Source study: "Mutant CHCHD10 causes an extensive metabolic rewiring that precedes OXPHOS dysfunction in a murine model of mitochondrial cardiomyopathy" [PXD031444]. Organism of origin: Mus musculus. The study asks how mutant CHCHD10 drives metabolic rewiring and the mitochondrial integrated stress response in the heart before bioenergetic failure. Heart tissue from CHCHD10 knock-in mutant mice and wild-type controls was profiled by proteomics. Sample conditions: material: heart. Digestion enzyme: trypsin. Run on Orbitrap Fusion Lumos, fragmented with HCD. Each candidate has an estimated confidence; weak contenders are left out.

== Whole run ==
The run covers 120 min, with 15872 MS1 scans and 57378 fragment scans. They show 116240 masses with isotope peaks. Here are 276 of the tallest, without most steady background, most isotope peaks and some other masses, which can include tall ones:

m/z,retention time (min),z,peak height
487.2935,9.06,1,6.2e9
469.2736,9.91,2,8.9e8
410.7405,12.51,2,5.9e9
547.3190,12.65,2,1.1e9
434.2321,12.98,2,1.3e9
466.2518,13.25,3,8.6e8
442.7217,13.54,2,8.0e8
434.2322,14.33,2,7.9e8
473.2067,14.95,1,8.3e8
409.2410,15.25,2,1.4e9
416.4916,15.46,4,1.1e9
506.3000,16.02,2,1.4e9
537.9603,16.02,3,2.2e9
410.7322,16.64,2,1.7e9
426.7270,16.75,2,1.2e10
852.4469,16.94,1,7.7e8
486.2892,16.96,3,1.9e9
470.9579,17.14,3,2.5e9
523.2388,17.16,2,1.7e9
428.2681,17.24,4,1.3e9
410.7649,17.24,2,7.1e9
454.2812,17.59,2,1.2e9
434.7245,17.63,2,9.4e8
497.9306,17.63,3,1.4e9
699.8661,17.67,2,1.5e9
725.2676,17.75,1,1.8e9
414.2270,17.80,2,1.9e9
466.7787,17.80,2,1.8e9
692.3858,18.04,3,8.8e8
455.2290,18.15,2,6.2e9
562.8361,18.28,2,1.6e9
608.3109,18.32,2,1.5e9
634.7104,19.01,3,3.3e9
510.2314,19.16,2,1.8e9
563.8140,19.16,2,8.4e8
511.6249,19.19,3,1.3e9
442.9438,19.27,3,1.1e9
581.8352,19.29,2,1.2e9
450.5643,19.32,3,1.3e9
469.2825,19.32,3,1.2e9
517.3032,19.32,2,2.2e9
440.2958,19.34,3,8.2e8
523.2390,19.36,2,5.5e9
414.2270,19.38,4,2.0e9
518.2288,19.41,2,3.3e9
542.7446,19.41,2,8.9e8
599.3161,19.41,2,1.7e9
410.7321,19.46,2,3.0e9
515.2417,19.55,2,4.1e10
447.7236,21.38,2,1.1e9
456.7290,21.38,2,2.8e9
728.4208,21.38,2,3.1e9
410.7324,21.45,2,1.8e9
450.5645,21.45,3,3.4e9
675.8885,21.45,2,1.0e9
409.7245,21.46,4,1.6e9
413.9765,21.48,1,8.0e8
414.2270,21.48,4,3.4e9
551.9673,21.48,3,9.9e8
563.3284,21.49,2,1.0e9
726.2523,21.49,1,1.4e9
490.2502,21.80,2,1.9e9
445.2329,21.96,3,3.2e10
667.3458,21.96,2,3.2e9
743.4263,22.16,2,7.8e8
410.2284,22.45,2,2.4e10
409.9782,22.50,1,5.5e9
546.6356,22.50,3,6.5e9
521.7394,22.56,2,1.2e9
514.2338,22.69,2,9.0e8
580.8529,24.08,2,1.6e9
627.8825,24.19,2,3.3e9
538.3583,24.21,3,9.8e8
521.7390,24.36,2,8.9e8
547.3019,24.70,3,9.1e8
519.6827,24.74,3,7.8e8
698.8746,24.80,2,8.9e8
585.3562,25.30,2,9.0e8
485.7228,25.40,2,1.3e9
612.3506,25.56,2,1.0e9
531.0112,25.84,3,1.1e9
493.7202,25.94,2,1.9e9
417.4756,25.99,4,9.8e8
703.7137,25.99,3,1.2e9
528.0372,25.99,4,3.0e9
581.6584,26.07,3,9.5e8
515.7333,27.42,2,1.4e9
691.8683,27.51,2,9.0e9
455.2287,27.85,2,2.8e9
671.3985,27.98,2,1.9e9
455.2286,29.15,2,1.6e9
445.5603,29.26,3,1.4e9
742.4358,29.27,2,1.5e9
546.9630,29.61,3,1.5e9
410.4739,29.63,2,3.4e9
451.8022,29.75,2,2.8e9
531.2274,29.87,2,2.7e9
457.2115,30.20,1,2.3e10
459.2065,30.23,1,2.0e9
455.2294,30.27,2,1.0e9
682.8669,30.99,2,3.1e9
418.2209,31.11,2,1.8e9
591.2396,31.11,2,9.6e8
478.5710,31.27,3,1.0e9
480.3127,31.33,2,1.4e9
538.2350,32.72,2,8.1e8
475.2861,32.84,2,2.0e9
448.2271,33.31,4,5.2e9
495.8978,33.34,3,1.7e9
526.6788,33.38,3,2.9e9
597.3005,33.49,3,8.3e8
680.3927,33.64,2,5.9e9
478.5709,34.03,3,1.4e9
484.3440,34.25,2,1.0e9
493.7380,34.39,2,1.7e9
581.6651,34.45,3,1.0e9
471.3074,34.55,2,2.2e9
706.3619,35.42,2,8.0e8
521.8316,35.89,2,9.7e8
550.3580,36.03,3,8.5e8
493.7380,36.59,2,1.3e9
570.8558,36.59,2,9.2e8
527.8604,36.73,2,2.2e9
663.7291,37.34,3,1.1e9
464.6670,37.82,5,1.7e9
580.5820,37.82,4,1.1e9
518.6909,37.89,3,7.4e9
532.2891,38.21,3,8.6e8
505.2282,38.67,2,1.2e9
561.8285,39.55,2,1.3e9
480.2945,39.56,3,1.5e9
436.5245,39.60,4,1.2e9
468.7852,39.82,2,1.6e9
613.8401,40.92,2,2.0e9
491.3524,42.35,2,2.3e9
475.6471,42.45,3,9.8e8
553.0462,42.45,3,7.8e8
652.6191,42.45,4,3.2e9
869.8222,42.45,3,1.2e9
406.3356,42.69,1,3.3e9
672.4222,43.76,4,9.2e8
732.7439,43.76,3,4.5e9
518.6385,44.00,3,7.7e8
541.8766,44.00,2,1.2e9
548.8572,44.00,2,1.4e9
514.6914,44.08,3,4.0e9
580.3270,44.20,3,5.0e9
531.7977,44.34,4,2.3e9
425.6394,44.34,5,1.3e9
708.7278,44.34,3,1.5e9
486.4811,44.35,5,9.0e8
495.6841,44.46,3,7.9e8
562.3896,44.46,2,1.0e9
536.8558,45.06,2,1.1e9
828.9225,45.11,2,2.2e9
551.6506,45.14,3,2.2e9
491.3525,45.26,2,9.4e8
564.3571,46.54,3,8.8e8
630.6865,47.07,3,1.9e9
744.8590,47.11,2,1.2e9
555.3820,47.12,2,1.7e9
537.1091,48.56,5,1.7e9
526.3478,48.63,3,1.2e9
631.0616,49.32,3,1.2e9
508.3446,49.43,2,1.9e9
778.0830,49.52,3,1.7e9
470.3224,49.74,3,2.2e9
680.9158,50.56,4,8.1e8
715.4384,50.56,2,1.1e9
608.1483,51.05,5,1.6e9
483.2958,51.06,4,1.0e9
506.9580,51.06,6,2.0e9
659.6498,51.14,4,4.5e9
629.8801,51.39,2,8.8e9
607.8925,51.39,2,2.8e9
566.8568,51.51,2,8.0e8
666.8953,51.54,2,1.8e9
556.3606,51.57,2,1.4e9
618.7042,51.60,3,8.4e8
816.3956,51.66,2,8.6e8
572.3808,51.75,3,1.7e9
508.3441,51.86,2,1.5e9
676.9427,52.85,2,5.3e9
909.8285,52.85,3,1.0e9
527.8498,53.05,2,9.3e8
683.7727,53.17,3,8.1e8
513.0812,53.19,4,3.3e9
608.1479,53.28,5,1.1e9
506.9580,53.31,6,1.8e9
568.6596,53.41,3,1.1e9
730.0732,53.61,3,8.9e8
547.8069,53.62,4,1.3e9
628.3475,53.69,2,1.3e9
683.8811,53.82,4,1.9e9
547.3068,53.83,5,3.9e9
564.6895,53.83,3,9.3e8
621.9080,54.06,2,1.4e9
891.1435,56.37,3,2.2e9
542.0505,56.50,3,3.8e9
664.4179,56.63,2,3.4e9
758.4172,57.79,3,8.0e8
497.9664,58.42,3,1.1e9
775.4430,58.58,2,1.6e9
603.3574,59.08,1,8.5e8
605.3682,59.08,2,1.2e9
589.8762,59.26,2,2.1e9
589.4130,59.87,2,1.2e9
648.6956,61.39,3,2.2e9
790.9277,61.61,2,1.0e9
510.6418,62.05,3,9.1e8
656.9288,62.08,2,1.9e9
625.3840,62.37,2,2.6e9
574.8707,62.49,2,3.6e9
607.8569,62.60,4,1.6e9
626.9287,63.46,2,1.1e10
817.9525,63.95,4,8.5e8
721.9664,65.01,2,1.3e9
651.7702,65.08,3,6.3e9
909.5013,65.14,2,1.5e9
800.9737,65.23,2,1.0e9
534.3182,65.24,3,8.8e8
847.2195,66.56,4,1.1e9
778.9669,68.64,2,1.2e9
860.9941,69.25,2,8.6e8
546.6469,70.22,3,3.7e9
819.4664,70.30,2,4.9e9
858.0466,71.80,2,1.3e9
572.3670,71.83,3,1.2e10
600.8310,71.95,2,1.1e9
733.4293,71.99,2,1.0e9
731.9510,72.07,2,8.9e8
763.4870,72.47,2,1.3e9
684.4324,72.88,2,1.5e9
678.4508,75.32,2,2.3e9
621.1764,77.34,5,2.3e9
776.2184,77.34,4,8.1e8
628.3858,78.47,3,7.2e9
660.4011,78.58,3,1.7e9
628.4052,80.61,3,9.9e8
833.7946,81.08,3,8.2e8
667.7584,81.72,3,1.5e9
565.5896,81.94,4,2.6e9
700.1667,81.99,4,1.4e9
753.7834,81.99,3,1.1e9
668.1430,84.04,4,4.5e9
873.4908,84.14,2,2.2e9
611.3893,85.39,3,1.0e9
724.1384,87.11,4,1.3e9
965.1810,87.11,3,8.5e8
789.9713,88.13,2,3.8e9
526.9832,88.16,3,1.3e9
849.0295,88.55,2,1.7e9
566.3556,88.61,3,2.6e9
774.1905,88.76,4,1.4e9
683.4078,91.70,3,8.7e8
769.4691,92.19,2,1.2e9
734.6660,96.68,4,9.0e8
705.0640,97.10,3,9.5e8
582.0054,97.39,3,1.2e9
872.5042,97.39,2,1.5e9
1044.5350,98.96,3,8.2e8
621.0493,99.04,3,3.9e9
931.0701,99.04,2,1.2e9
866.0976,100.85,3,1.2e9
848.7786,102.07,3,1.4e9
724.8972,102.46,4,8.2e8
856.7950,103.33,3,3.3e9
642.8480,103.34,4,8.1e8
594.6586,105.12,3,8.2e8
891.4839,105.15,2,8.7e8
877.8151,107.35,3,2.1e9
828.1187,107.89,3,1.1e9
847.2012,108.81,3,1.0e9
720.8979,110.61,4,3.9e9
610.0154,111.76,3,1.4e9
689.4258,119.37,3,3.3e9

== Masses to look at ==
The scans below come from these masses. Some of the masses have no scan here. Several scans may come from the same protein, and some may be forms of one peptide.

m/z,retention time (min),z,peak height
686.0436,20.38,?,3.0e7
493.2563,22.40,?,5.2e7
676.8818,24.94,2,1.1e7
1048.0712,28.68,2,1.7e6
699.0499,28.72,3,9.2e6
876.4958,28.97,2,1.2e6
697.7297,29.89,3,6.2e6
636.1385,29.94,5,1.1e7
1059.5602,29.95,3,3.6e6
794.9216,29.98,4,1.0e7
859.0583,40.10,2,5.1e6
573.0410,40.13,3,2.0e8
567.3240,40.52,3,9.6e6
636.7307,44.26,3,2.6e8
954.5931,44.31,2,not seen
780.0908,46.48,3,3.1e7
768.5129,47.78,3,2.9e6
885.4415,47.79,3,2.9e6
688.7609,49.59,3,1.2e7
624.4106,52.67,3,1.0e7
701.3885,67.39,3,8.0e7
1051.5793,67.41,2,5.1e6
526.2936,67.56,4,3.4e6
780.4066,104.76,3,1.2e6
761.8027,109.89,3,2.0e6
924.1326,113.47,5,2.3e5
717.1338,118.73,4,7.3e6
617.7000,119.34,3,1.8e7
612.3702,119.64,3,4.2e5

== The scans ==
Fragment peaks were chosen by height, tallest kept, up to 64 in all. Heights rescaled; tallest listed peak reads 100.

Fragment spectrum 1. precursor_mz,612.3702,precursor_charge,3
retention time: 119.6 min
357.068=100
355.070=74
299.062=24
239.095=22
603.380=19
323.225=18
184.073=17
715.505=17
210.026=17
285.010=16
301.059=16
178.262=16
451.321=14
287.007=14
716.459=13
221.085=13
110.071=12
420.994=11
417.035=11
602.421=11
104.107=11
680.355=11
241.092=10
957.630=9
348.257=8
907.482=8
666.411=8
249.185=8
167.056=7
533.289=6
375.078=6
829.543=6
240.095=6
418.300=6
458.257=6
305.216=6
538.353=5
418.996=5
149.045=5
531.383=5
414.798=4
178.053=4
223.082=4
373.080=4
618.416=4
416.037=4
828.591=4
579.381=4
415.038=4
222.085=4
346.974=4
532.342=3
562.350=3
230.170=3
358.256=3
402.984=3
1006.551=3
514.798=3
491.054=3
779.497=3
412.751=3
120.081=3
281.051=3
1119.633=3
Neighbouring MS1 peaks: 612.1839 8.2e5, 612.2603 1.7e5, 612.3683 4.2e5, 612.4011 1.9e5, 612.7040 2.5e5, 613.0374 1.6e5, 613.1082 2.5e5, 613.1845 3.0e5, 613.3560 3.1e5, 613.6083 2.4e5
Possible peptides:
#1 (tmtpro)-VQAILVNIFGGIMR: 0.90
Source protein: Succinate--CoA ligase [ADP-forming] subunit beta, mitochondrial (Sucla2, Q9Z2I9)
Fragment annotation: 120.081 imm. F; 305.216 cleaved tag; 458.257 y4-H2O; 532.342 b2; 533.289 y5; 603.380 b3; 680.355 y6; 716.459 b4; 829.543 b5; 907.482 y8; 1006.551 y9; 1119.633 y10
Further peaks fit a co-eluting peptide: (tmtpro)-LIALLEVLSQK(tmtpro) [z=3] - 451.321 y1; 531.383 b2; 579.381 y2; 602.421 b3; 666.411 y3; 715.505 b4; 779.497 y4; 828.591 b5; 957.630 b6

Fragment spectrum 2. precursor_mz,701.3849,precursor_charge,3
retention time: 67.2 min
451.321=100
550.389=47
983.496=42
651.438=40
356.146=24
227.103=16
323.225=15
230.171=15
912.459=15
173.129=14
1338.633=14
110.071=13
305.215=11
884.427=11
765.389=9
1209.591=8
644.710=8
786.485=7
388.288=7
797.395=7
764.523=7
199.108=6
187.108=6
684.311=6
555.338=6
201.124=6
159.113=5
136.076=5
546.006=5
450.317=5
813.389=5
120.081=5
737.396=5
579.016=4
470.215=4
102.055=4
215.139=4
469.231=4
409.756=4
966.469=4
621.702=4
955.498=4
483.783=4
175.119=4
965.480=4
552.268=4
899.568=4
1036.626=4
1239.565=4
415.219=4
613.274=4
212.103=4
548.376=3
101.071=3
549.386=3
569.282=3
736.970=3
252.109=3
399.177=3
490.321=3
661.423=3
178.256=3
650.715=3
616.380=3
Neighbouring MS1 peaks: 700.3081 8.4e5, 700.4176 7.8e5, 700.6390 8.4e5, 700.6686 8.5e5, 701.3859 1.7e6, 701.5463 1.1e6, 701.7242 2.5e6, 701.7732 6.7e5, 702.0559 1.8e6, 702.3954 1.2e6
Possible peptides:
#1 VSLDVNHFAPEELTVK(tmtpro): 0.99
Source protein: Heat shock protein beta-1 (Hspb1, P14602)
Fragment annotation: 102.055 imm. E; 110.071 imm. H; 120.081 imm. F; 159.113 a2; 173.129 int(SL-CO); 187.108 b2; 199.108 int(PE-CO); 201.124 int(SL); 215.139 int(LT); 227.103 int(PE); 252.109 int(NH); 305.215 cleaved tag; 356.146 int(PEE); 399.177 int(NHF); 415.219 b4; 451.321 y1; 469.231 int(PEEL); 470.215 int(NHFA); 550.389 y2; 651.438 y3; 737.396 a7; 764.523 y4; 765.389 b7; 912.459 b8; 955.498 a9; 965.480 b9-H2O; 966.469 b9-NH3; 983.496 b9; 1209.591 b11; 1338.633 b12

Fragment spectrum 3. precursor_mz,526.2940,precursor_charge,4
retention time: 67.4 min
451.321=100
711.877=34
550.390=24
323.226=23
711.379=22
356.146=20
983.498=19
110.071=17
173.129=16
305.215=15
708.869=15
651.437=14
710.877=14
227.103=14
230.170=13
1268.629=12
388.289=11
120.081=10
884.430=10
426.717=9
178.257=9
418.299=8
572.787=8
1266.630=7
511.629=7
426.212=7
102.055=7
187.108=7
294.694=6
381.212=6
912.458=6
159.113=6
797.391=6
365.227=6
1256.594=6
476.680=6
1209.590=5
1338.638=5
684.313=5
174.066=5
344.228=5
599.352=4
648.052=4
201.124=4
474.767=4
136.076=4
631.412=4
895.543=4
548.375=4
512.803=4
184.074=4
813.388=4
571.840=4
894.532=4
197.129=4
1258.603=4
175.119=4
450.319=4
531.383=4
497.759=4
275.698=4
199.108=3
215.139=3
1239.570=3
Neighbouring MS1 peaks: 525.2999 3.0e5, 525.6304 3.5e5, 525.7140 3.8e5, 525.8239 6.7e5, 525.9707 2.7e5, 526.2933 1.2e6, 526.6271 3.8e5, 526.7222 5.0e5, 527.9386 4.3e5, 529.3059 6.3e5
Same neutral mass as scan 2, in a different charge state and at about the same time. Recurring here: that scan's b2, b8, b9, b11, b12, y1, y2 and y3.
Possible peptides:
#1 VSLDVNHFAPEELTVK(tmtpro): 0.99
Source protein: Heat shock protein beta-1 (Hspb1, P14602)
Fragment annotation: 102.055 imm. E; 110.071 imm. H; 120.081 imm. F; 159.113 a2; 187.108 b2; 275.698 y2^2+; 305.215 cleaved tag; 356.146 int(PEE); 451.321 y1; 550.390 y2; 651.437 y3; 912.458 b8; 983.498 b9; 1209.590 b11; 1338.638 b12

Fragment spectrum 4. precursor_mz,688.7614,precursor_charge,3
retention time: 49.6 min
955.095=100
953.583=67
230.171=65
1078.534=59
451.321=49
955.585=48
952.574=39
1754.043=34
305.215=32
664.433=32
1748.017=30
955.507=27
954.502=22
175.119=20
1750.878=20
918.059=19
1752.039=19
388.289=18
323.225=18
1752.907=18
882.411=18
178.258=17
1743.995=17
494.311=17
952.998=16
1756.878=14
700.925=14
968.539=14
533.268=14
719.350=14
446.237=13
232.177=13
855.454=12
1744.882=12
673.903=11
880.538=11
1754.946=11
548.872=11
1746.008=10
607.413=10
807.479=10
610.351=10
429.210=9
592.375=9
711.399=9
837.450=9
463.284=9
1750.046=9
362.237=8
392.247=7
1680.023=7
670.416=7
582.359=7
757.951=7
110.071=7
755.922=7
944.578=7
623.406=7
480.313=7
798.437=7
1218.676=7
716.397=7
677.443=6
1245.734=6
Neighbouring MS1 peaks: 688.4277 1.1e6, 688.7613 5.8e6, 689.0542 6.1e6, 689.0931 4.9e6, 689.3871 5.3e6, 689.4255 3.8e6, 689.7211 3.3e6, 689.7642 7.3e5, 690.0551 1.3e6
Possible peptides:
#1 (tmtpro)-GTFTSGLK(tmtpro)GGVK(tmtpro): 0.99
Source protein: Succinate--CoA ligase [ADP-forming] subunit beta, mitochondrial (Sucla2, Q9Z2I9)
Fragment annotation: 305.215 cleaved tag; 362.237 b1; 451.321 y1; 463.284 b2; 548.872 y5^2+; 582.359 a3; 607.413 y3; 610.351 b3; 664.433 y4; 677.443 y8^2+; 700.925 b8^2+; 711.399 b4; 757.951 b10^2+; 798.437 b5; 807.479 b11^2+; 837.450 b6-H2O; 855.454 b6; 968.539 b7
Further peaks fit a co-eluting peptide: (tmtpro)-SYK(tmtpro)PVYWSPSSR [z=3] - 175.119 y1; 446.237 y4; 533.268 y5; 719.350 y6; 882.411 y7; 1078.534 y9

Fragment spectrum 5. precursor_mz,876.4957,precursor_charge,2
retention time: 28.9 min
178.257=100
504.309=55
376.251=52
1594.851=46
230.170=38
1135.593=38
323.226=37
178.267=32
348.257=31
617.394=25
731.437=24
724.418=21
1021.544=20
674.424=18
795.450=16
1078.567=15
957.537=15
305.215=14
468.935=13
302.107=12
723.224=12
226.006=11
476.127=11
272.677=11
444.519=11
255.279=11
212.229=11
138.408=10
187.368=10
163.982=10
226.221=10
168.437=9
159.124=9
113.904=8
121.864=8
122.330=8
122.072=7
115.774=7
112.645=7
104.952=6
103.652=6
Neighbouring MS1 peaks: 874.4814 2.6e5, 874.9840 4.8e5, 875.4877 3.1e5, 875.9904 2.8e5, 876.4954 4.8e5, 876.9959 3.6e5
Possible peptides:
#1 (tmtpro)-AQIGGPEAGK(tmtpro)SE: 0.99
Source protein: Heat shock protein beta-1 (Hspb1, P14602)
Fragment annotation: 305.215 cleaved tag; 348.257 a1; 376.251 b1; 504.309 b2; 617.394 b3; 674.424 b4; 724.418 y4; 731.437 b5; 795.450 y5; 957.537 b7; 1021.544 y7; 1078.567 y8; 1135.593 y9

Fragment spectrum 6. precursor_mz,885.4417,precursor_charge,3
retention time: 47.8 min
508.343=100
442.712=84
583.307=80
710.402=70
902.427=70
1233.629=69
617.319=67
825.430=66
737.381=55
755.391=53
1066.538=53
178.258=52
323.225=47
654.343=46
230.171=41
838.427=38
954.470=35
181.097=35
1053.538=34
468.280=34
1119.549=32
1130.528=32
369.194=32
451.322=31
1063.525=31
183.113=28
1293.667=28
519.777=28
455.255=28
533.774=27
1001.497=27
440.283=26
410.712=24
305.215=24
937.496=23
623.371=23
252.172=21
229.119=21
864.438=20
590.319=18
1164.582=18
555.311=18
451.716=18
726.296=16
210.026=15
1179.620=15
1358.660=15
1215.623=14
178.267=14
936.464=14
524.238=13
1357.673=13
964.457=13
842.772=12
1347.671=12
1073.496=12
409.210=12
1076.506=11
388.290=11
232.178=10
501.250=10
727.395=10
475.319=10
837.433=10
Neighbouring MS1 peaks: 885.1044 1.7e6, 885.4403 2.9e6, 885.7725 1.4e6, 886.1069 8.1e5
Possible peptides:
#1 (tmtpro)-YDATM(ox)VEINPM(ox)VEDSDGK(tmtpro): 0.90
Source protein: Succinate--CoA ligase [ADP-forming] subunit beta, mitochondrial (Sucla2, Q9Z2I9)
Fragment annotation: 229.119 int(VE); 305.215 cleaved tag; 440.283 a1; 451.322 y1; 468.280 b1; 508.343 y2; 555.311 a2; 583.307 b2; 623.371 y3; 654.343 b3; 710.402 y4; 727.395 a4; 737.381 b4-H2O; 755.391 b4; 825.430 y5; 838.427 b5-CH4SO; 902.427 b5; 936.464 y6-H2O; 937.496 b6-CH4SO; 954.470 y6; 1001.497 b6; 1053.538 y7; 1066.538 b7-CH4SO; 1179.620 b8-CH4SO; 1233.629 y9-CH4SO; 1293.667 b9-CH4SO; 1347.671 y10-CH4SO; 1357.673 b9

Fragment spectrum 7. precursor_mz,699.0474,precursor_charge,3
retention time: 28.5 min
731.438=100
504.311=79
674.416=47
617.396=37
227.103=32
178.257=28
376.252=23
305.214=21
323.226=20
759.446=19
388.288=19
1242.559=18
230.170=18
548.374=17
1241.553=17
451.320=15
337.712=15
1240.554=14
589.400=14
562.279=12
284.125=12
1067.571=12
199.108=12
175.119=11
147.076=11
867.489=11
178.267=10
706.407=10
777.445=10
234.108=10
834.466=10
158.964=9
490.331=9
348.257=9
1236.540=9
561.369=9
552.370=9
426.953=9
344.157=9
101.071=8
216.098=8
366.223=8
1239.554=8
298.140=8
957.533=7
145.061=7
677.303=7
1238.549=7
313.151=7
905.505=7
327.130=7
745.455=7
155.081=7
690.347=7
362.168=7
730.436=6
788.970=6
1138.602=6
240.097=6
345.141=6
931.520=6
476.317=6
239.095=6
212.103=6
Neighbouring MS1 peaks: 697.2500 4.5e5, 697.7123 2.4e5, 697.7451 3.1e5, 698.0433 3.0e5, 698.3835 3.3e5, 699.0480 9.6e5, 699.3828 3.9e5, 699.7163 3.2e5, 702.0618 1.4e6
Compared with scan 5, the neutral mass is about 343.14 Da heavier. Recurring here: scan 5's b1, b2, b3, b4, b5 and b7. Shifted by that mass: that scan's y4 to 1067.571 (y8 here), y5 to 1138.602 (y9 here).
Possible peptides:
#1 (tmtpro)-AQIGGPEAGK(tmtpro)SEQSGA: 0.99
Source protein: Heat shock protein beta-1 (Hspb1, P14602)
Fragment annotation: 101.071 imm. Q; 145.061 int(SG); 147.076 y2; 155.081 int(GP); 199.108 int(PE-CO); 212.103 int(GGP); 216.098 y3-H2O; 227.103 int(PE); 234.108 y3; 284.125 int(GPE); 298.140 int(PEA); 305.214 cleaved tag; 344.157 y4-H2O; 345.141 y4-NH3; 348.257 a1; 362.168 y4; 376.252 b1; 476.317 a2; 490.331 int(GK(tmtpro)); 504.311 b2; 561.369 int(AGK(tmtpro)); 589.400 a3; 617.396 b3; 674.416 b4; 706.407 int(GK(tmtpro)SE); 731.438 b5; 759.446 b10^2+; 777.445 int(K(tmtpro)SEQ); 867.489 b12^2+; 931.520 b13^2+; 957.533 b7; 1067.571 y8; 1138.602 y9

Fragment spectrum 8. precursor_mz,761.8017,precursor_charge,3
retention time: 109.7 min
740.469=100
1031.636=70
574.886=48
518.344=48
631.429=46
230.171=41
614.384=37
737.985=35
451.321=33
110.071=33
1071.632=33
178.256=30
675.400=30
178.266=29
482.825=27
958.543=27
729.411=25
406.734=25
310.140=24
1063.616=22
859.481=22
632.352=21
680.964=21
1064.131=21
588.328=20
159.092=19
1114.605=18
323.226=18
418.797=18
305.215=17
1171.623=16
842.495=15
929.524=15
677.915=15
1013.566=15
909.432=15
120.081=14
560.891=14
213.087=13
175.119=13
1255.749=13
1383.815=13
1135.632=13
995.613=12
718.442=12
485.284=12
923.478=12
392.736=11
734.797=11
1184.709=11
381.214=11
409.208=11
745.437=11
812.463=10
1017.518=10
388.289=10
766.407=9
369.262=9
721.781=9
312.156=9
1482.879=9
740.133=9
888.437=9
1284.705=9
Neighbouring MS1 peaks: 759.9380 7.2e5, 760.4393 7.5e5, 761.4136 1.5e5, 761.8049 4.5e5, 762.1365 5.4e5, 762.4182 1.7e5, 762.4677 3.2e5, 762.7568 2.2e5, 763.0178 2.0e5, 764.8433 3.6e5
Possible peptides:
#1 (tmtpro)-K(tmtpro)VQAILVNIFGGIM(ox)R: 0.99
Source protein: Succinate--CoA ligase [ADP-forming] subunit beta, mitochondrial (Sucla2, Q9Z2I9)
Fragment annotation: 120.081 imm. F; 175.119 y1; 305.215 cleaved tag; 369.262 b1^2+; 418.797 b2^2+; 482.825 b3^2+; 485.284 y5-CH4SO; 518.344 b4^2+; 574.886 b5^2+; 631.429 b6^2+; 632.352 y6-CH4SO; 680.964 b7^2+; 737.985 b8^2+; 740.469 precursor-CH4SO^3+; 745.437 y7-CH4SO; 859.481 y8-CH4SO; 923.478 y8; 958.543 y9-CH4SO; 1071.632 y10-CH4SO; 1135.632 y10; 1184.709 y11-CH4SO; 1255.749 y12-CH4SO; 1383.815 y13-CH4SO; 1482.879 y14-CH4SO

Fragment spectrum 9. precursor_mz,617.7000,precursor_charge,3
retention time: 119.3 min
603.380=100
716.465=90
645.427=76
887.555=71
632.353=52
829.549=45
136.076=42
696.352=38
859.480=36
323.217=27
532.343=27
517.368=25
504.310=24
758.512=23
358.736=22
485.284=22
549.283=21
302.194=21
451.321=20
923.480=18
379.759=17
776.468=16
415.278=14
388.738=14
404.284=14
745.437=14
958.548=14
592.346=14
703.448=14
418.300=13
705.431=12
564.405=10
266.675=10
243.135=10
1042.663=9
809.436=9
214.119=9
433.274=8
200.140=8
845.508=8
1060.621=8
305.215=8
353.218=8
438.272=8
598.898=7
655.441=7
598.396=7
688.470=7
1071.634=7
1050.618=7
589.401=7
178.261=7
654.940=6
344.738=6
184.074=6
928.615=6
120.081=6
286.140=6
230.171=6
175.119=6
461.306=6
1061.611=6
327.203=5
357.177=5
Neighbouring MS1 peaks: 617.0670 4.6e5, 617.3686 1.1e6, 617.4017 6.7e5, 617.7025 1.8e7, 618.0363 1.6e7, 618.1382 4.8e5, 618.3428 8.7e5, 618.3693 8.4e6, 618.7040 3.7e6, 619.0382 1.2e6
Against scan 1, the neutral mass is about 15.99 Da heavier. The peaks in common include scan 1's b2, b3, b4 and b5. Moved by the same mass: that scan's y5 to 549.283, y6 to 696.352, y8 to 923.480.
Possible peptides:
#1 (tmtpro)-VQAILVNIFGGIM(ox)R: 0.99
Source protein: Succinate--CoA ligase [ADP-forming] subunit beta, mitochondrial (Sucla2, Q9Z2I9)
Fragment annotation: 120.081 imm. F; 175.119 y1; 305.215 cleaved tag; 327.203 int(LVN); 404.284 b1; 485.284 y5-CH4SO; 532.343 b2; 549.283 y5; 603.380 b3; 632.353 y6-CH4SO; 688.470 a4; 696.352 y6; 716.465 b4; 745.437 y7-CH4SO; 809.436 y7; 829.549 b5; 859.480 y8-CH4SO; 923.480 y8; 928.615 b6; 958.548 y9-CH4SO; 1042.663 b7; 1071.634 y10-CH4SO

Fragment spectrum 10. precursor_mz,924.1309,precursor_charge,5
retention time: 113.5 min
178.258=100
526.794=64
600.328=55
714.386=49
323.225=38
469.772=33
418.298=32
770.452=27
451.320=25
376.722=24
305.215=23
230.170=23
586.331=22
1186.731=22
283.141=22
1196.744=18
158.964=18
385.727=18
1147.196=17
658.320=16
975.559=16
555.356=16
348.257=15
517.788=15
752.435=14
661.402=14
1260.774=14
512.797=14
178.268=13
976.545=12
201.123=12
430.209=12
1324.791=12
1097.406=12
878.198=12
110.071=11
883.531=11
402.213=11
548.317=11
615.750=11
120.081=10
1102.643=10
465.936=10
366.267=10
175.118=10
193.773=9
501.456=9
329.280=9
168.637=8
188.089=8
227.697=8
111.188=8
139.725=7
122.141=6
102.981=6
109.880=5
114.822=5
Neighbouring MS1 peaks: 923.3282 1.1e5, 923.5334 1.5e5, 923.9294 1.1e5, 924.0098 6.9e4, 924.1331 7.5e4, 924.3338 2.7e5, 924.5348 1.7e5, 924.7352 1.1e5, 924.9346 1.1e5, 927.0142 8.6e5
Possible peptides:
#1 (tmtpro)-LHGGTPANFLDVGGGATVQQVTEAFK(tmtpro)LITSDK(tmtpro)K(tmtpro): 0.90
Source protein: Succinate--CoA ligase [ADP-forming] subunit beta, mitochondrial (Sucla2, Q9Z2I9)
Fragment annotation: 110.071 imm. H; 120.081 imm. F; 201.123 int(TV); 283.141 int(PAN); 305.215 cleaved tag; 376.722 b5-H2O^2+; 385.727 b5^2+; 418.298 b1; 430.209 int(PANF); 451.320 y1; 469.772 b7^2+; 517.788 b8-H2O^2+; 526.794 b8^2+; 555.356 b2; 600.328 b9^2+; 658.320 int(PANFLD); 714.386 b11^2+; 752.435 b5-H2O; 770.452 b5; 883.531 y15^3+; 1147.196 y12^2+; 1186.731 y5; 1196.744 y13^2+; 1260.774 y14^2+; 1324.791 y15^2+

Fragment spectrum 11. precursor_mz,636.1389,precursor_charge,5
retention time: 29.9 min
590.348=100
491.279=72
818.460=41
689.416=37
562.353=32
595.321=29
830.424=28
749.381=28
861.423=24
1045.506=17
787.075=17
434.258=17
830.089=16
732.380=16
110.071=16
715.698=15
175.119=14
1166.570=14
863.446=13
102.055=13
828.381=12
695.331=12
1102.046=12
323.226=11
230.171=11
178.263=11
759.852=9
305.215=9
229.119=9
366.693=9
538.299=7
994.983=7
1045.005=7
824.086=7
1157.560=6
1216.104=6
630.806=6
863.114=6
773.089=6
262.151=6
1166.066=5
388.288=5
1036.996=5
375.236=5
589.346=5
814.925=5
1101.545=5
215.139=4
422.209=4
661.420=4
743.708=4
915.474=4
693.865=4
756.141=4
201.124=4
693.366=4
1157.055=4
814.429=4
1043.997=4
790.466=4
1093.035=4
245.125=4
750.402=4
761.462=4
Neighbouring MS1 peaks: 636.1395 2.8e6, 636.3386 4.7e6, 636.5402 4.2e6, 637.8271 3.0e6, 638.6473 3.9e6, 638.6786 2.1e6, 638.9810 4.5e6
Possible peptides:
#1 (tmtpro)-EGVVEITGK(tmtpro)HEERQDEHGYISR: 0.99
Source protein: Heat shock protein beta-1 (Hspb1, P14602)
Fragment annotation: 102.055 imm. E; 110.071 imm. H; 175.119 y1; 201.124 int(IS); 215.139 int(IT); 229.119 int(VE); 245.125 y2-NH3; 262.151 y2; 305.215 cleaved tag; 366.693 y6^2+; 375.236 y3; 422.209 y7-H2O^2+; 434.258 b1; 491.279 b2; 538.299 y4; 562.353 a3; 590.348 b3; 595.321 y5; 630.806 y10^2+; 661.420 a4; 689.416 b4; 695.331 y11^2+; 715.698 y15^3+; 732.380 y6; 749.381 y16^3+; 759.852 y12^2+; 761.462 b9^2+; 787.075 y17^3+; 790.466 a5; 818.460 b5; 828.381 y13^2+; 830.089 y18^3+; 830.424 y18^3+ iso1; 861.423 y7; 863.114 y19^3+; 863.446 y19^3+ iso1

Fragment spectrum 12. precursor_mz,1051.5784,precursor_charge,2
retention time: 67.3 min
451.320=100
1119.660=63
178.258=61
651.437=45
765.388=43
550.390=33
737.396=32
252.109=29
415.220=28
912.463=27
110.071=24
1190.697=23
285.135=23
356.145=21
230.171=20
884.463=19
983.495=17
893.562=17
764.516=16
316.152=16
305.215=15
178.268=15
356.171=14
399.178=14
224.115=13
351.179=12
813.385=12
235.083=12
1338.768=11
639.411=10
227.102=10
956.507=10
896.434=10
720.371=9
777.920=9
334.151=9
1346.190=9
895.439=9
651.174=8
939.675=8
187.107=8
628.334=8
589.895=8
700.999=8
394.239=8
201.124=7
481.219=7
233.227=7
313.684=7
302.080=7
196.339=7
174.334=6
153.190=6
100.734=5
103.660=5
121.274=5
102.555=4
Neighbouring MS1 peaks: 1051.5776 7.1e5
The same neutral mass as scan 3, at another charge and at about the same time. The peaks in common include that scan's b2, b8, b9, y1, y2 and y3.
Possible peptides:
#1 VSLDVNHFAPEELTVK(tmtpro): 0.99
Source protein: Heat shock protein beta-1 (Hspb1, P14602)
Fragment annotation: 110.071 imm. H; 187.107 b2; 201.124 int(SL); 224.115 int(NH-CO); 227.102 int(PE); 252.109 int(NH); 285.135 int(HF); 305.215 cleaved tag; 316.152 int(SLD); 351.179 int(VNH); 356.145 int(PEE); 356.171 int(HFA); 399.178 int(NHF); 415.220 b4; 451.320 y1; 550.390 y2; 628.334 b6; 651.437 y3; 737.396 a7; 764.516 y4; 765.388 b7; 884.463 a8; 893.562 y5; 895.439 b8-NH3; 912.463 b8; 983.495 b9; 1119.660 y7; 1190.697 y8

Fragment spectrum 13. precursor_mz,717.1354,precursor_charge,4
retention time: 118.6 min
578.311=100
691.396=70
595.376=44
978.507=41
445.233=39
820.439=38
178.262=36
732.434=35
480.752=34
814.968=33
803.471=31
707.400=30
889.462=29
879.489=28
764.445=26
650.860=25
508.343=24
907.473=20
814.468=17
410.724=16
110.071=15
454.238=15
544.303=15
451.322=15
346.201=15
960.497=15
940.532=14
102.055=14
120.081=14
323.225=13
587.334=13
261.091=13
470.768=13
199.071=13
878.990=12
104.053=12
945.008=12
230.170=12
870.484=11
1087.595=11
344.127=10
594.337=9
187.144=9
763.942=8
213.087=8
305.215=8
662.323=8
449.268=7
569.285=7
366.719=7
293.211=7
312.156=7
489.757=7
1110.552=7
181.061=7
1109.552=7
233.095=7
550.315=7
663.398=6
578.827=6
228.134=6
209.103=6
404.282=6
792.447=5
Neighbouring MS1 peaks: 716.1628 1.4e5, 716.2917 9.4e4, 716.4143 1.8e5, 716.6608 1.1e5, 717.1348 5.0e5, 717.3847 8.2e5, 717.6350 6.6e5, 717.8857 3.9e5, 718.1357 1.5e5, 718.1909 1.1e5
Possible peptides:
#1 (tmtpro)-GSELESAMETLINVFHAHSGK(tmtpro): 0.99
Source protein: Protein S100 (S100a1, Q91V77)
Fragment annotation: 102.055 imm. E; 104.053 imm. M; 110.071 imm. H; 120.081 imm. F; 209.103 int(HA); 228.134 int(IN); 233.095 int(ME-CO); 261.091 int(ME); 305.215 cleaved tag; 366.719 y4^2+; 449.268 b2; 451.322 y1; 470.768 y6^2+; 508.343 y2; 544.303 y7^2+; 550.315 a3; 578.311 b3; 595.376 y3; 650.860 y9^2+; 663.398 a4; 691.396 b4; 707.400 y10^2+; 732.434 y4; 763.942 y11^2+; 792.447 a5; 803.471 y5; 814.468 y12^2+; 820.439 b5; 870.484 y13-NH3^2+; 878.990 y13^2+; 889.462 b6-H2O; 907.473 b6; 940.532 y6; 960.497 b7-H2O; 978.507 b7; 1087.595 y7; 1109.552 b8; 1110.552 b8 iso1

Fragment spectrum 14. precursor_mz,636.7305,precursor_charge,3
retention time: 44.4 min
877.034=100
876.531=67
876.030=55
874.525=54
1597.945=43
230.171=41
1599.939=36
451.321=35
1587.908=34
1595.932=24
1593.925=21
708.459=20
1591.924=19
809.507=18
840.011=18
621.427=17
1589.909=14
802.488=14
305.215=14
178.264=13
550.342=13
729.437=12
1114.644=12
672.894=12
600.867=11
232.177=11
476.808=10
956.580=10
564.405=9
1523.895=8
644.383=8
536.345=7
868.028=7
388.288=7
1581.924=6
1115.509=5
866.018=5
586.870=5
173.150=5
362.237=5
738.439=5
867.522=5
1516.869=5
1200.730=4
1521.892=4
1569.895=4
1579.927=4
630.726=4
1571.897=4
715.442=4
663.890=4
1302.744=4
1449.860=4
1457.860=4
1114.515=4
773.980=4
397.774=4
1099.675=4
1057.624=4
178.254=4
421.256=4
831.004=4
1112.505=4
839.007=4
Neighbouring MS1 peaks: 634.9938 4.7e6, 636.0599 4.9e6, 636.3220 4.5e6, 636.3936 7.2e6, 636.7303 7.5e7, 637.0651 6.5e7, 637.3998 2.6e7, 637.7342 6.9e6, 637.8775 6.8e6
Possible peptides:
#1 (tmtpro)-GK(tmtpro)GTFTSGLK(tmtpro): 0.99
Source protein: Succinate--CoA ligase [ADP-forming] subunit beta, mitochondrial (Sucla2, Q9Z2I9)
Fragment annotation: 305.215 cleaved tag; 362.237 b1; 397.774 b2^2+; 451.321 y1; 476.808 b4^2+; 550.342 b5^2+; 564.405 y2; 600.867 b6^2+; 621.427 y3; 630.726 precursor-H2O^3+; 644.383 b7^2+; 663.890 b8-H2O^2+; 672.894 b8^2+; 708.459 y4; 729.437 b9^2+; 773.980 y9^2+; 809.507 y5; 956.580 y6; 1057.624 y7; 1099.675 b5; 1114.644 y8; 1200.730 b6; 1457.860 b9

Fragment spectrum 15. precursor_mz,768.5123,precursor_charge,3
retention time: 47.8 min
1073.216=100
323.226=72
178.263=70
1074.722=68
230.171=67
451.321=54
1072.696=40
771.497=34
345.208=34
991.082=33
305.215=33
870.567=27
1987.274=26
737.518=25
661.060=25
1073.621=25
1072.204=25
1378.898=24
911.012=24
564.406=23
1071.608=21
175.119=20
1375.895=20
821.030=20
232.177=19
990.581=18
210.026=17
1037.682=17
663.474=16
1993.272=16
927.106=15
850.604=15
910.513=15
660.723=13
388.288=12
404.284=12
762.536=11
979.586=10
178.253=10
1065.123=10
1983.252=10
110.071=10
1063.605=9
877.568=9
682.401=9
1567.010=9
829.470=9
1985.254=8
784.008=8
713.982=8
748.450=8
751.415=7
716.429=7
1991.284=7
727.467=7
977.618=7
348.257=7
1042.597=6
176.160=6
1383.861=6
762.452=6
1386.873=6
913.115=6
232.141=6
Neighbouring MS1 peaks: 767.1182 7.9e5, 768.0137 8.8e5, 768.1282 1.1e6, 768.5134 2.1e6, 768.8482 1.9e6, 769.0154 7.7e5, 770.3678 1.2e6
Possible peptides:
#1 (tmtpro)-K(tmtpro)LGSK(tmtpro)DVVIK(tmtpro): 0.99
Source protein: Succinate--CoA ligase [ADP-forming] subunit beta, mitochondrial (Sucla2, Q9Z2I9)
Fragment annotation: 305.215 cleaved tag; 451.321 y1; 564.406 y2; 663.474 y3; 713.982 b5^2+; 727.467 y8^2+; 737.518 b1; 762.536 y4; 771.497 b6^2+; 784.008 y9^2+; 821.030 b7^2+; 850.604 b2; 870.567 b8^2+; 877.568 y5; 927.106 b9^2+; 1378.898 y7-H2O; 1567.010 y9

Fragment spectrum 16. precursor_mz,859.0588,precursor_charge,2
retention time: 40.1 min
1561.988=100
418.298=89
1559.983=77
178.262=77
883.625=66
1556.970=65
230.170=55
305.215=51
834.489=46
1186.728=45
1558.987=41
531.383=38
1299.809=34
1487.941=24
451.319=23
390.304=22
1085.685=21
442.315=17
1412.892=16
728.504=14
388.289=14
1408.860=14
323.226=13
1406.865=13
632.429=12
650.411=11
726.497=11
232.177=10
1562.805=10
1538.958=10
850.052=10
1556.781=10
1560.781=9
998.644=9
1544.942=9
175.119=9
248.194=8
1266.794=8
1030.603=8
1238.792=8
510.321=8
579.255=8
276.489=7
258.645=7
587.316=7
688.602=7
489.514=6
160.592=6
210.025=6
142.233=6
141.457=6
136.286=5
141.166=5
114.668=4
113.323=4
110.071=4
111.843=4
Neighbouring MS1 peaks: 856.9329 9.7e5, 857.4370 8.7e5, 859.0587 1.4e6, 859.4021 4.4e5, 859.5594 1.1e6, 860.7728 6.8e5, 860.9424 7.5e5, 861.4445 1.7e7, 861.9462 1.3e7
Against scan 10, this peptide measures about 2899.52 Da lighter. Recurring here: scan 10's b1, y1 and y5.
Possible peptides:
#1 (tmtpro)-LITSDK(tmtpro)K(tmtpro): 0.99
Source protein: Succinate--CoA ligase [ADP-forming] subunit beta, mitochondrial (Sucla2, Q9Z2I9)
Fragment annotation: 305.215 cleaved tag; 390.304 a1; 418.298 b1; 451.319 y1; 531.383 b2; 632.429 b3; 650.411 y6^2+; 834.489 b5; 850.052 precursor-H2O^2+; 883.625 y2; 998.644 y3; 1085.685 y4; 1186.728 y5; 1238.792 a6; 1266.794 b6; 1299.809 y6

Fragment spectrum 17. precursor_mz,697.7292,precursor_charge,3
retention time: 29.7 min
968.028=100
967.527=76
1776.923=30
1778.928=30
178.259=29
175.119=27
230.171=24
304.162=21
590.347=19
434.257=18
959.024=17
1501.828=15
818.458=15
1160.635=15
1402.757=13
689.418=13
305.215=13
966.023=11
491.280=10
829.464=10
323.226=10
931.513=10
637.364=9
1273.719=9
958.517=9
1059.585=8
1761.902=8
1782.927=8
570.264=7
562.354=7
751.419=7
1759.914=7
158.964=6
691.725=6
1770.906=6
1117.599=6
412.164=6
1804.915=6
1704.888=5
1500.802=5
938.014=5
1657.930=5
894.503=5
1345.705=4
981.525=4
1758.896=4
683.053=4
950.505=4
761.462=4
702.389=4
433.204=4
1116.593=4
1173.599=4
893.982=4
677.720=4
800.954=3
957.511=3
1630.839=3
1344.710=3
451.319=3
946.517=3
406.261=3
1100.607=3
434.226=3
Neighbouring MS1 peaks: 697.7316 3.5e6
Compared with scan 11, the neutral mass is about 1085.49 Da lighter. The peaks in common include that scan's b1, b2, b3, b4, b5, b9^2+ and y1.
Possible peptides:
#1 (tmtpro)-EGVVEITGK(tmtpro)HEER: 0.99
Source protein: Heat shock protein beta-1 (Hspb1, P14602)
Fragment annotation: 175.119 y1; 304.162 y2; 305.215 cleaved tag; 406.261 a1; 433.204 y3; 434.257 b1; 491.280 b2; 562.354 a3; 570.264 y4; 590.347 b3; 637.364 y8^2+; 689.418 b4; 691.725 precursor-H2O^3+; 751.419 y10^2+; 761.462 b9^2+; 800.954 y11^2+; 818.458 b5; 829.464 y12^2+; 894.503 b11^2+; 959.024 b12^2+; 1059.585 y6; 1160.635 y7; 1273.719 y8; 1402.757 y9; 1501.828 y10; 1657.930 y12

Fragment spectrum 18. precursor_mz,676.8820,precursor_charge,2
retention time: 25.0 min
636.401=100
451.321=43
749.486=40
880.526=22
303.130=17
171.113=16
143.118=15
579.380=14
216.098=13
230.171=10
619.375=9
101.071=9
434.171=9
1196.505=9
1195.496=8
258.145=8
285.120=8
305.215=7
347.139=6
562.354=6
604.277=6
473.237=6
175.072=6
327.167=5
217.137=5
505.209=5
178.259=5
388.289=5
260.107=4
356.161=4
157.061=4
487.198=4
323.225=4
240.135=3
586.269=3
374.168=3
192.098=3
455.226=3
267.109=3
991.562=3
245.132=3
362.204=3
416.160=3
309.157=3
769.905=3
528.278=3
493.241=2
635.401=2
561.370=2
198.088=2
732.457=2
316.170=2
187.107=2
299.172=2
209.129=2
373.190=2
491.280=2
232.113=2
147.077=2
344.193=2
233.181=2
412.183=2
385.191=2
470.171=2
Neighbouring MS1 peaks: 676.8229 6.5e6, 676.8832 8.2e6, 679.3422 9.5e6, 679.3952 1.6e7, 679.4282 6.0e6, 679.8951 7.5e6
Possible peptides:
#1 AVSSQMIGQK(tmtpro): 0.99
Source protein: Succinate--CoA ligase [ADP-forming] subunit beta, mitochondrial (Sucla2, Q9Z2I9)
Fragment annotation: 101.071 imm. Q; 143.118 a2; 147.077 int(SS-CO); 157.061 int(SS-H2O); 171.113 b2; 175.072 int(SS); 187.107 int(VS); 198.088 int(SQ-H2O); 216.098 int(SQ); 217.137 int(MI-CO); 232.113 int(QM-CO); 240.135 b3-H2O; 245.132 int(MI); 258.145 b3; 260.107 int(QM); 285.120 int(SSQ-H2O); 299.172 int(IGQ); 303.130 int(SSQ); 305.215 cleaved tag; 327.167 b4-H2O; 347.139 int(SQM); 373.190 int(QMI); 434.171 int(SSQM); 451.321 y1; 455.226 b5-H2O; 473.237 b5; 561.370 y2-H2O; 562.354 y2-NH3; 579.380 y2; 586.269 b6-H2O; 604.277 b6; 619.375 y3-NH3; 636.401 y3; 732.457 y4-NH3; 749.486 y4; 880.526 y5; 991.562 y6-NH3

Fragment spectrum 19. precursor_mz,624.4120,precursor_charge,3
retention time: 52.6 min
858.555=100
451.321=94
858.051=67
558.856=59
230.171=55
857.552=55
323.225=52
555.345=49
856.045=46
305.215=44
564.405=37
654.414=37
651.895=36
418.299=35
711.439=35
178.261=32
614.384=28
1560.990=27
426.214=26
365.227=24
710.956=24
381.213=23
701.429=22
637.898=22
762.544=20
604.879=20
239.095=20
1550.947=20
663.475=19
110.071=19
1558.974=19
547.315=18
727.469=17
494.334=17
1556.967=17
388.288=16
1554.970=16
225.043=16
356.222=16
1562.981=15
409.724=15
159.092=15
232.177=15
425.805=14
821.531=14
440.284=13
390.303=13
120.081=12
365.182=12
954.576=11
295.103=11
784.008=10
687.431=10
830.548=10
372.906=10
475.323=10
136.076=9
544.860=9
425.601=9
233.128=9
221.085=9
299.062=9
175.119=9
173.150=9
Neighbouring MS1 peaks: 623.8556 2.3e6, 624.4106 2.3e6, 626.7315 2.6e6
Relative to scan 15, this peptide measures about 432.30 Da lighter. Recurring here: scan 15's y1, y2, y3, y4 and y8^2+. Moved by the same mass, divided by the ion's charge: that scan's b2 to 418.299 (b1 here), b6^2+ to 555.345 (b5^2+ here), b7^2+ to 604.879 (b6^2+ here), b8^2+ to 654.414 (b7^2+ here), b9^2+ to 710.956 (b8^2+ here).
Possible peptides:
#1 (tmtpro)-LGSK(tmtpro)DVVIK(tmtpro): 0.95
#2 (tmtpro)-LK(tmtpro)GDSVVLK(tmtpro): 0.05
The fragments do not clearly separate these candidates.
Source protein: Succinate--CoA ligase [ADP-forming] subunit beta, mitochondrial (Sucla2, Q9Z2I9)
Fragment annotation under the best match: 305.215 cleaved tag; 390.303 a1; 418.299 b1; 451.321 y1; 475.323 b2; 555.345 b5^2+; 564.405 y2; 604.879 b6^2+; 654.414 b7^2+; 663.475 y3; 710.956 b8^2+; 727.469 y8^2+; 762.544 y4

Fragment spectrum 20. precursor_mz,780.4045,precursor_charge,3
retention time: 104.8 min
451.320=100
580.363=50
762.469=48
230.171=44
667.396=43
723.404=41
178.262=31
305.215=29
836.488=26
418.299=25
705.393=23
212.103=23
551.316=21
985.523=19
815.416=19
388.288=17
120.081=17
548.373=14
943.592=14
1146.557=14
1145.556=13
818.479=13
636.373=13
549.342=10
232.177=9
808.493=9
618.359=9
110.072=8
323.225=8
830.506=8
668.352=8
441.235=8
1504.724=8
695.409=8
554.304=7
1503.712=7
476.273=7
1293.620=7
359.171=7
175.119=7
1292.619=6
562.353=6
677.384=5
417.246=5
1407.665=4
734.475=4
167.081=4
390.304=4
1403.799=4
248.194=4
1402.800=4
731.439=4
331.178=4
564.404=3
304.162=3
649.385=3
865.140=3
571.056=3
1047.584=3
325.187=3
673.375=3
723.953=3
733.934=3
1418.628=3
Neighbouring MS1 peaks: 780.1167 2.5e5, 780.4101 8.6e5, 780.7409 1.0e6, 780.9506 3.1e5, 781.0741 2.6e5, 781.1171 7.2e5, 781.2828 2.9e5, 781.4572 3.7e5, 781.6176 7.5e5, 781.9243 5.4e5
Possible peptides:
#1 (tmtpro)-LMSSLPNFC(cam)GIFNHLER: 0.99
Source protein: KH domain-containing RNA-binding protein QKI (Qki, Q9QYS9)
Fragment annotation: 110.072 imm. H; 120.081 imm. F; 175.119 y1; 304.162 y2; 305.215 cleaved tag; 325.187 int(LPN); 359.171 int(PNF); 390.304 a1; 417.246 y3; 418.299 b1; 549.342 b2; 554.304 y4; 618.359 b3-H2O; 636.373 b3; 668.352 y5; 695.409 a4; 705.393 b4-H2O; 723.404 b4; 808.493 a5; 815.416 y6; 818.479 b5-H2O; 836.488 b5; 985.523 y8; 1047.584 b7; 1145.556 y9; 1146.557 y9 iso1; 1292.619 y10; 1293.620 y10 iso1; 1503.712 y12; 1504.724 y12 iso1

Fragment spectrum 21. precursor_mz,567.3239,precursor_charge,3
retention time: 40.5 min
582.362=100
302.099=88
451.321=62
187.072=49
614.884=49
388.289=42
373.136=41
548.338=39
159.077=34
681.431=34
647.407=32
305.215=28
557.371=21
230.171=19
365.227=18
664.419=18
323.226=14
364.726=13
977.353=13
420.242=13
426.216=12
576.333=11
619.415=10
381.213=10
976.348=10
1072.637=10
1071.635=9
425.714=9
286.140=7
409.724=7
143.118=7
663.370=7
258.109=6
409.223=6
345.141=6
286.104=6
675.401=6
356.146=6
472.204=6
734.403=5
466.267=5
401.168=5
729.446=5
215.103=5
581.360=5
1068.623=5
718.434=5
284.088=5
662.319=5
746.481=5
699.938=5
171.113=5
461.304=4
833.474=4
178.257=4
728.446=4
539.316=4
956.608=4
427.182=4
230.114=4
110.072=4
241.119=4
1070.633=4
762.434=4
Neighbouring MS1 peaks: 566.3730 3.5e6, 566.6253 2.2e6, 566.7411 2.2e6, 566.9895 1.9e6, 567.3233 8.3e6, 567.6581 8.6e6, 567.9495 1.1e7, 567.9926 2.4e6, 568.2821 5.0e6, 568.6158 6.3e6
Possible peptides:
#1 DADAVDK(tmtpro)VMK(tmtpro): 0.99
Source protein: Protein S100 (S100a1, Q91V77)
Fragment annotation: 143.118 int(AV-CO); 159.077 a2; 171.113 int(AV); 187.072 b2; 215.103 int(VD); 258.109 int(ADA); 284.088 b3-H2O; 286.140 int(DAV); 302.099 b3; 305.215 cleaved tag; 345.141 a4; 373.136 b4; 401.168 int(DAVD); 451.321 y1; 472.204 b5; 548.338 int(DK(tmtpro)); 557.371 y4^2+; 582.362 y2; 614.884 y5^2+; 647.407 int(VDK(tmtpro)); 664.419 y6^2+; 681.431 y3; 699.938 y7^2+

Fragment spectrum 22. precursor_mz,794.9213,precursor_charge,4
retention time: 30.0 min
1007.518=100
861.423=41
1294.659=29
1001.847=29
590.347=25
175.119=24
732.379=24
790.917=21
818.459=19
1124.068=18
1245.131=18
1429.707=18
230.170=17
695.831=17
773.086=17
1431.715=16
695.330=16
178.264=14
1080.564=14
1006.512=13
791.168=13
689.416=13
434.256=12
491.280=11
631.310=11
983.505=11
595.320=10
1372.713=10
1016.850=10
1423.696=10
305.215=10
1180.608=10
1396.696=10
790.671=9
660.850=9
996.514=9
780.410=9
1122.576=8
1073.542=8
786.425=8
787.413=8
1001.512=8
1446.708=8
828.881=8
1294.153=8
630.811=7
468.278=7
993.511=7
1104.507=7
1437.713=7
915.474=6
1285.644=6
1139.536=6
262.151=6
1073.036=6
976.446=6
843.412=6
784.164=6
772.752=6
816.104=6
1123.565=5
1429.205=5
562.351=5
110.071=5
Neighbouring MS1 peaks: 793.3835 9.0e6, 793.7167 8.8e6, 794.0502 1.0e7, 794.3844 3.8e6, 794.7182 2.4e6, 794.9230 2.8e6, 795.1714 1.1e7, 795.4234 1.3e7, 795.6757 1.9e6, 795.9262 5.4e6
The same neutral mass as scan 11, in a different charge state and at about the same time. Shared peaks include that scan's b5, y1, y2, y5, y6, y7, y10^2+ and y11^2+.
Possible peptides:
#1 (tmtpro)-EGVVEITGK(tmtpro)HEERQDEHGYISR: 0.99
Source protein: Heat shock protein beta-1 (Hspb1, P14602)
Fragment annotation: 110.071 imm. H; 175.119 y1; 262.151 y2; 305.215 cleaved tag; 434.256 b1; 491.280 b2; 562.351 a3; 590.347 b3; 595.320 y5; 630.811 y10^2+; 631.310 y10^2+ iso1; 689.416 b4; 695.330 y11^2+; 695.831 y11^2+ iso1; 732.379 y6; 772.752 b15^3+; 790.671 precursor-NH3^4+; 790.917 precursor-NH3^4+ iso1; 791.168 precursor-NH3^4+ iso2; 818.459 b5; 843.412 y7-H2O; 861.423 y7; 976.446 y8; 1001.512 b21^3+; 1073.036 y15^2+; 1073.542 y15^2+ iso1; 1104.507 y9; 1123.565 y16^2+; 1285.644 y19-NH3^2+; 1294.153 y19^2+

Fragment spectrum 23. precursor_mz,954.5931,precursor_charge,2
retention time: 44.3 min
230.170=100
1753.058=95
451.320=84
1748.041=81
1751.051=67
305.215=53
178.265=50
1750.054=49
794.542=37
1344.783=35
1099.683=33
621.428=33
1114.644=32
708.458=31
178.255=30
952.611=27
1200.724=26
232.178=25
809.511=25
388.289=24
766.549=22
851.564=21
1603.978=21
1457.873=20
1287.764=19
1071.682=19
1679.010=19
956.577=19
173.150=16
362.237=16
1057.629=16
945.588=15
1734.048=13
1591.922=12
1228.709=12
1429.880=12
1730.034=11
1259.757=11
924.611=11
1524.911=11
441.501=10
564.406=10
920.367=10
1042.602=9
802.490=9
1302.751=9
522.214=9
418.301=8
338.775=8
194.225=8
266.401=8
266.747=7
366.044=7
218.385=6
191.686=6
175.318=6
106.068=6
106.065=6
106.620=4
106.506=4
Same neutral mass as scan 14, at another charge and at about the same time. Recurring here: that scan's y1, y2, y3, y4, y5, y6, y7 and y8.
Possible peptides:
#1 (tmtpro)-GK(tmtpro)GTFTSGLK(tmtpro): 0.99
Source protein: Succinate--CoA ligase [ADP-forming] subunit beta, mitochondrial (Sucla2, Q9Z2I9)
Fragment annotation: 305.215 cleaved tag; 362.237 b1; 451.320 y1; 564.406 y2; 621.428 y3; 708.458 y4; 766.549 a2; 794.542 b2; 809.511 y5; 851.564 b3; 924.611 a4; 945.588 precursor-H2O^2+; 952.611 b4; 956.577 y6; 1057.629 y7; 1071.682 a5; 1099.683 b5; 1114.644 y8; 1200.724 b6; 1287.764 b7; 1344.783 b8; 1429.880 a9; 1457.873 b9

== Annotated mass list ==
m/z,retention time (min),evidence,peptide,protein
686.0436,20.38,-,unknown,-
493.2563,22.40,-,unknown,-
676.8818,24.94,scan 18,AVSSQMIGQK(tmtpro),Sucla2
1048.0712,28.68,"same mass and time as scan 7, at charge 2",(tmtpro)-AQIGGPEAGK(tmtpro)SEQSGA,Hspb1
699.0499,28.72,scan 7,(tmtpro)-AQIGGPEAGK(tmtpro)SEQSGA,Hspb1
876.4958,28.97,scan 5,(tmtpro)-AQIGGPEAGK(tmtpro)SE,Hspb1
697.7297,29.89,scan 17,(tmtpro)-EGVVEITGK(tmtpro)HEER,Hspb1
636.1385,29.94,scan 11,(tmtpro)-EGVVEITGK(tmtpro)HEERQDEHGYISR,Hspb1
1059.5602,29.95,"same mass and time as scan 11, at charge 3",(tmtpro)-EGVVEITGK(tmtpro)HEERQDEHGYISR,Hspb1
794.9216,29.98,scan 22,(tmtpro)-EGVVEITGK(tmtpro)HEERQDEHGYISR,Hspb1
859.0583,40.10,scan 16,(tmtpro)-LITSDK(tmtpro)K(tmtpro),Sucla2
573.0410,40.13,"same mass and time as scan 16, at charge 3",(tmtpro)-LITSDK(tmtpro)K(tmtpro),Sucla2
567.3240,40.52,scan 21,DADAVDK(tmtpro)VMK(tmtpro),S100a1
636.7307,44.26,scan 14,(tmtpro)-GK(tmtpro)GTFTSGLK(tmtpro),Sucla2
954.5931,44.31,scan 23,(tmtpro)-GK(tmtpro)GTFTSGLK(tmtpro),Sucla2
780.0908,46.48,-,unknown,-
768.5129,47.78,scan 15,(tmtpro)-K(tmtpro)LGSK(tmtpro)DVVIK(tmtpro),Sucla2
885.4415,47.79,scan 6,(tmtpro)-YDATM(ox)VEINPM(ox)VEDSDGK(tmtpro),Sucla2
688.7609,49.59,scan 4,(tmtpro)-GTFTSGLK(tmtpro)GGVK(tmtpro),Sucla2
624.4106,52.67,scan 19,(tmtpro)-LGSK(tmtpro)DVVIK(tmtpro),Sucla2
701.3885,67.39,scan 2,VSLDVNHFAPEELTVK(tmtpro),Hspb1
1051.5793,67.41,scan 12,VSLDVNHFAPEELTVK(tmtpro),Hspb1
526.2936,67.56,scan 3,VSLDVNHFAPEELTVK(tmtpro),Hspb1
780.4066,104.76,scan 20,(tmtpro)-LMSSLPNFC(cam)GIFNHLER,Qki
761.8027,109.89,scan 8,(tmtpro)-K(tmtpro)VQAILVNIFGGIM(ox)R,Sucla2
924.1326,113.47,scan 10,(tmtpro)-LHGGTPANFLDVGGGATVQQVTEAFK(tmtpro)LITSDK(tmtpro)K(tmtpro),Sucla2
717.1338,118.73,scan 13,(tmtpro)-GSELESAMETLINVFHAHSGK(tmtpro),S100a1
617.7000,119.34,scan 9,(tmtpro)-VQAILVNIFGGIM(ox)R,Sucla2
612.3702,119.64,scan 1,(tmtpro)-VQAILVNIFGGIMR,Sucla2

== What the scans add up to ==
- Scans 1, 4, 6, 8, 9, 10, 14, 15, 16, 18, 19 and 23: 10 peptides of Succinate--CoA ligase [ADP-forming] subunit beta, mitochondrial (Sucla2, Q9Z2I9). These scans cover residues 89-98, 107-120, 130-139, 250-267 and 337-383 of its 463 residues.
- Scans 2, 3, 5, 7, 11, 12, 17 and 22: 5 peptides of Heat shock protein beta-1 (Hspb1, P14602). These scans cover residues 101-116, 119-140 and 193-208 of its 209 residues.
- Scans 13 and 21: 2 peptides of Protein S100 (S100a1, Q91V77). These scans cover residues 2-22 and 51-60 of its 94 residues.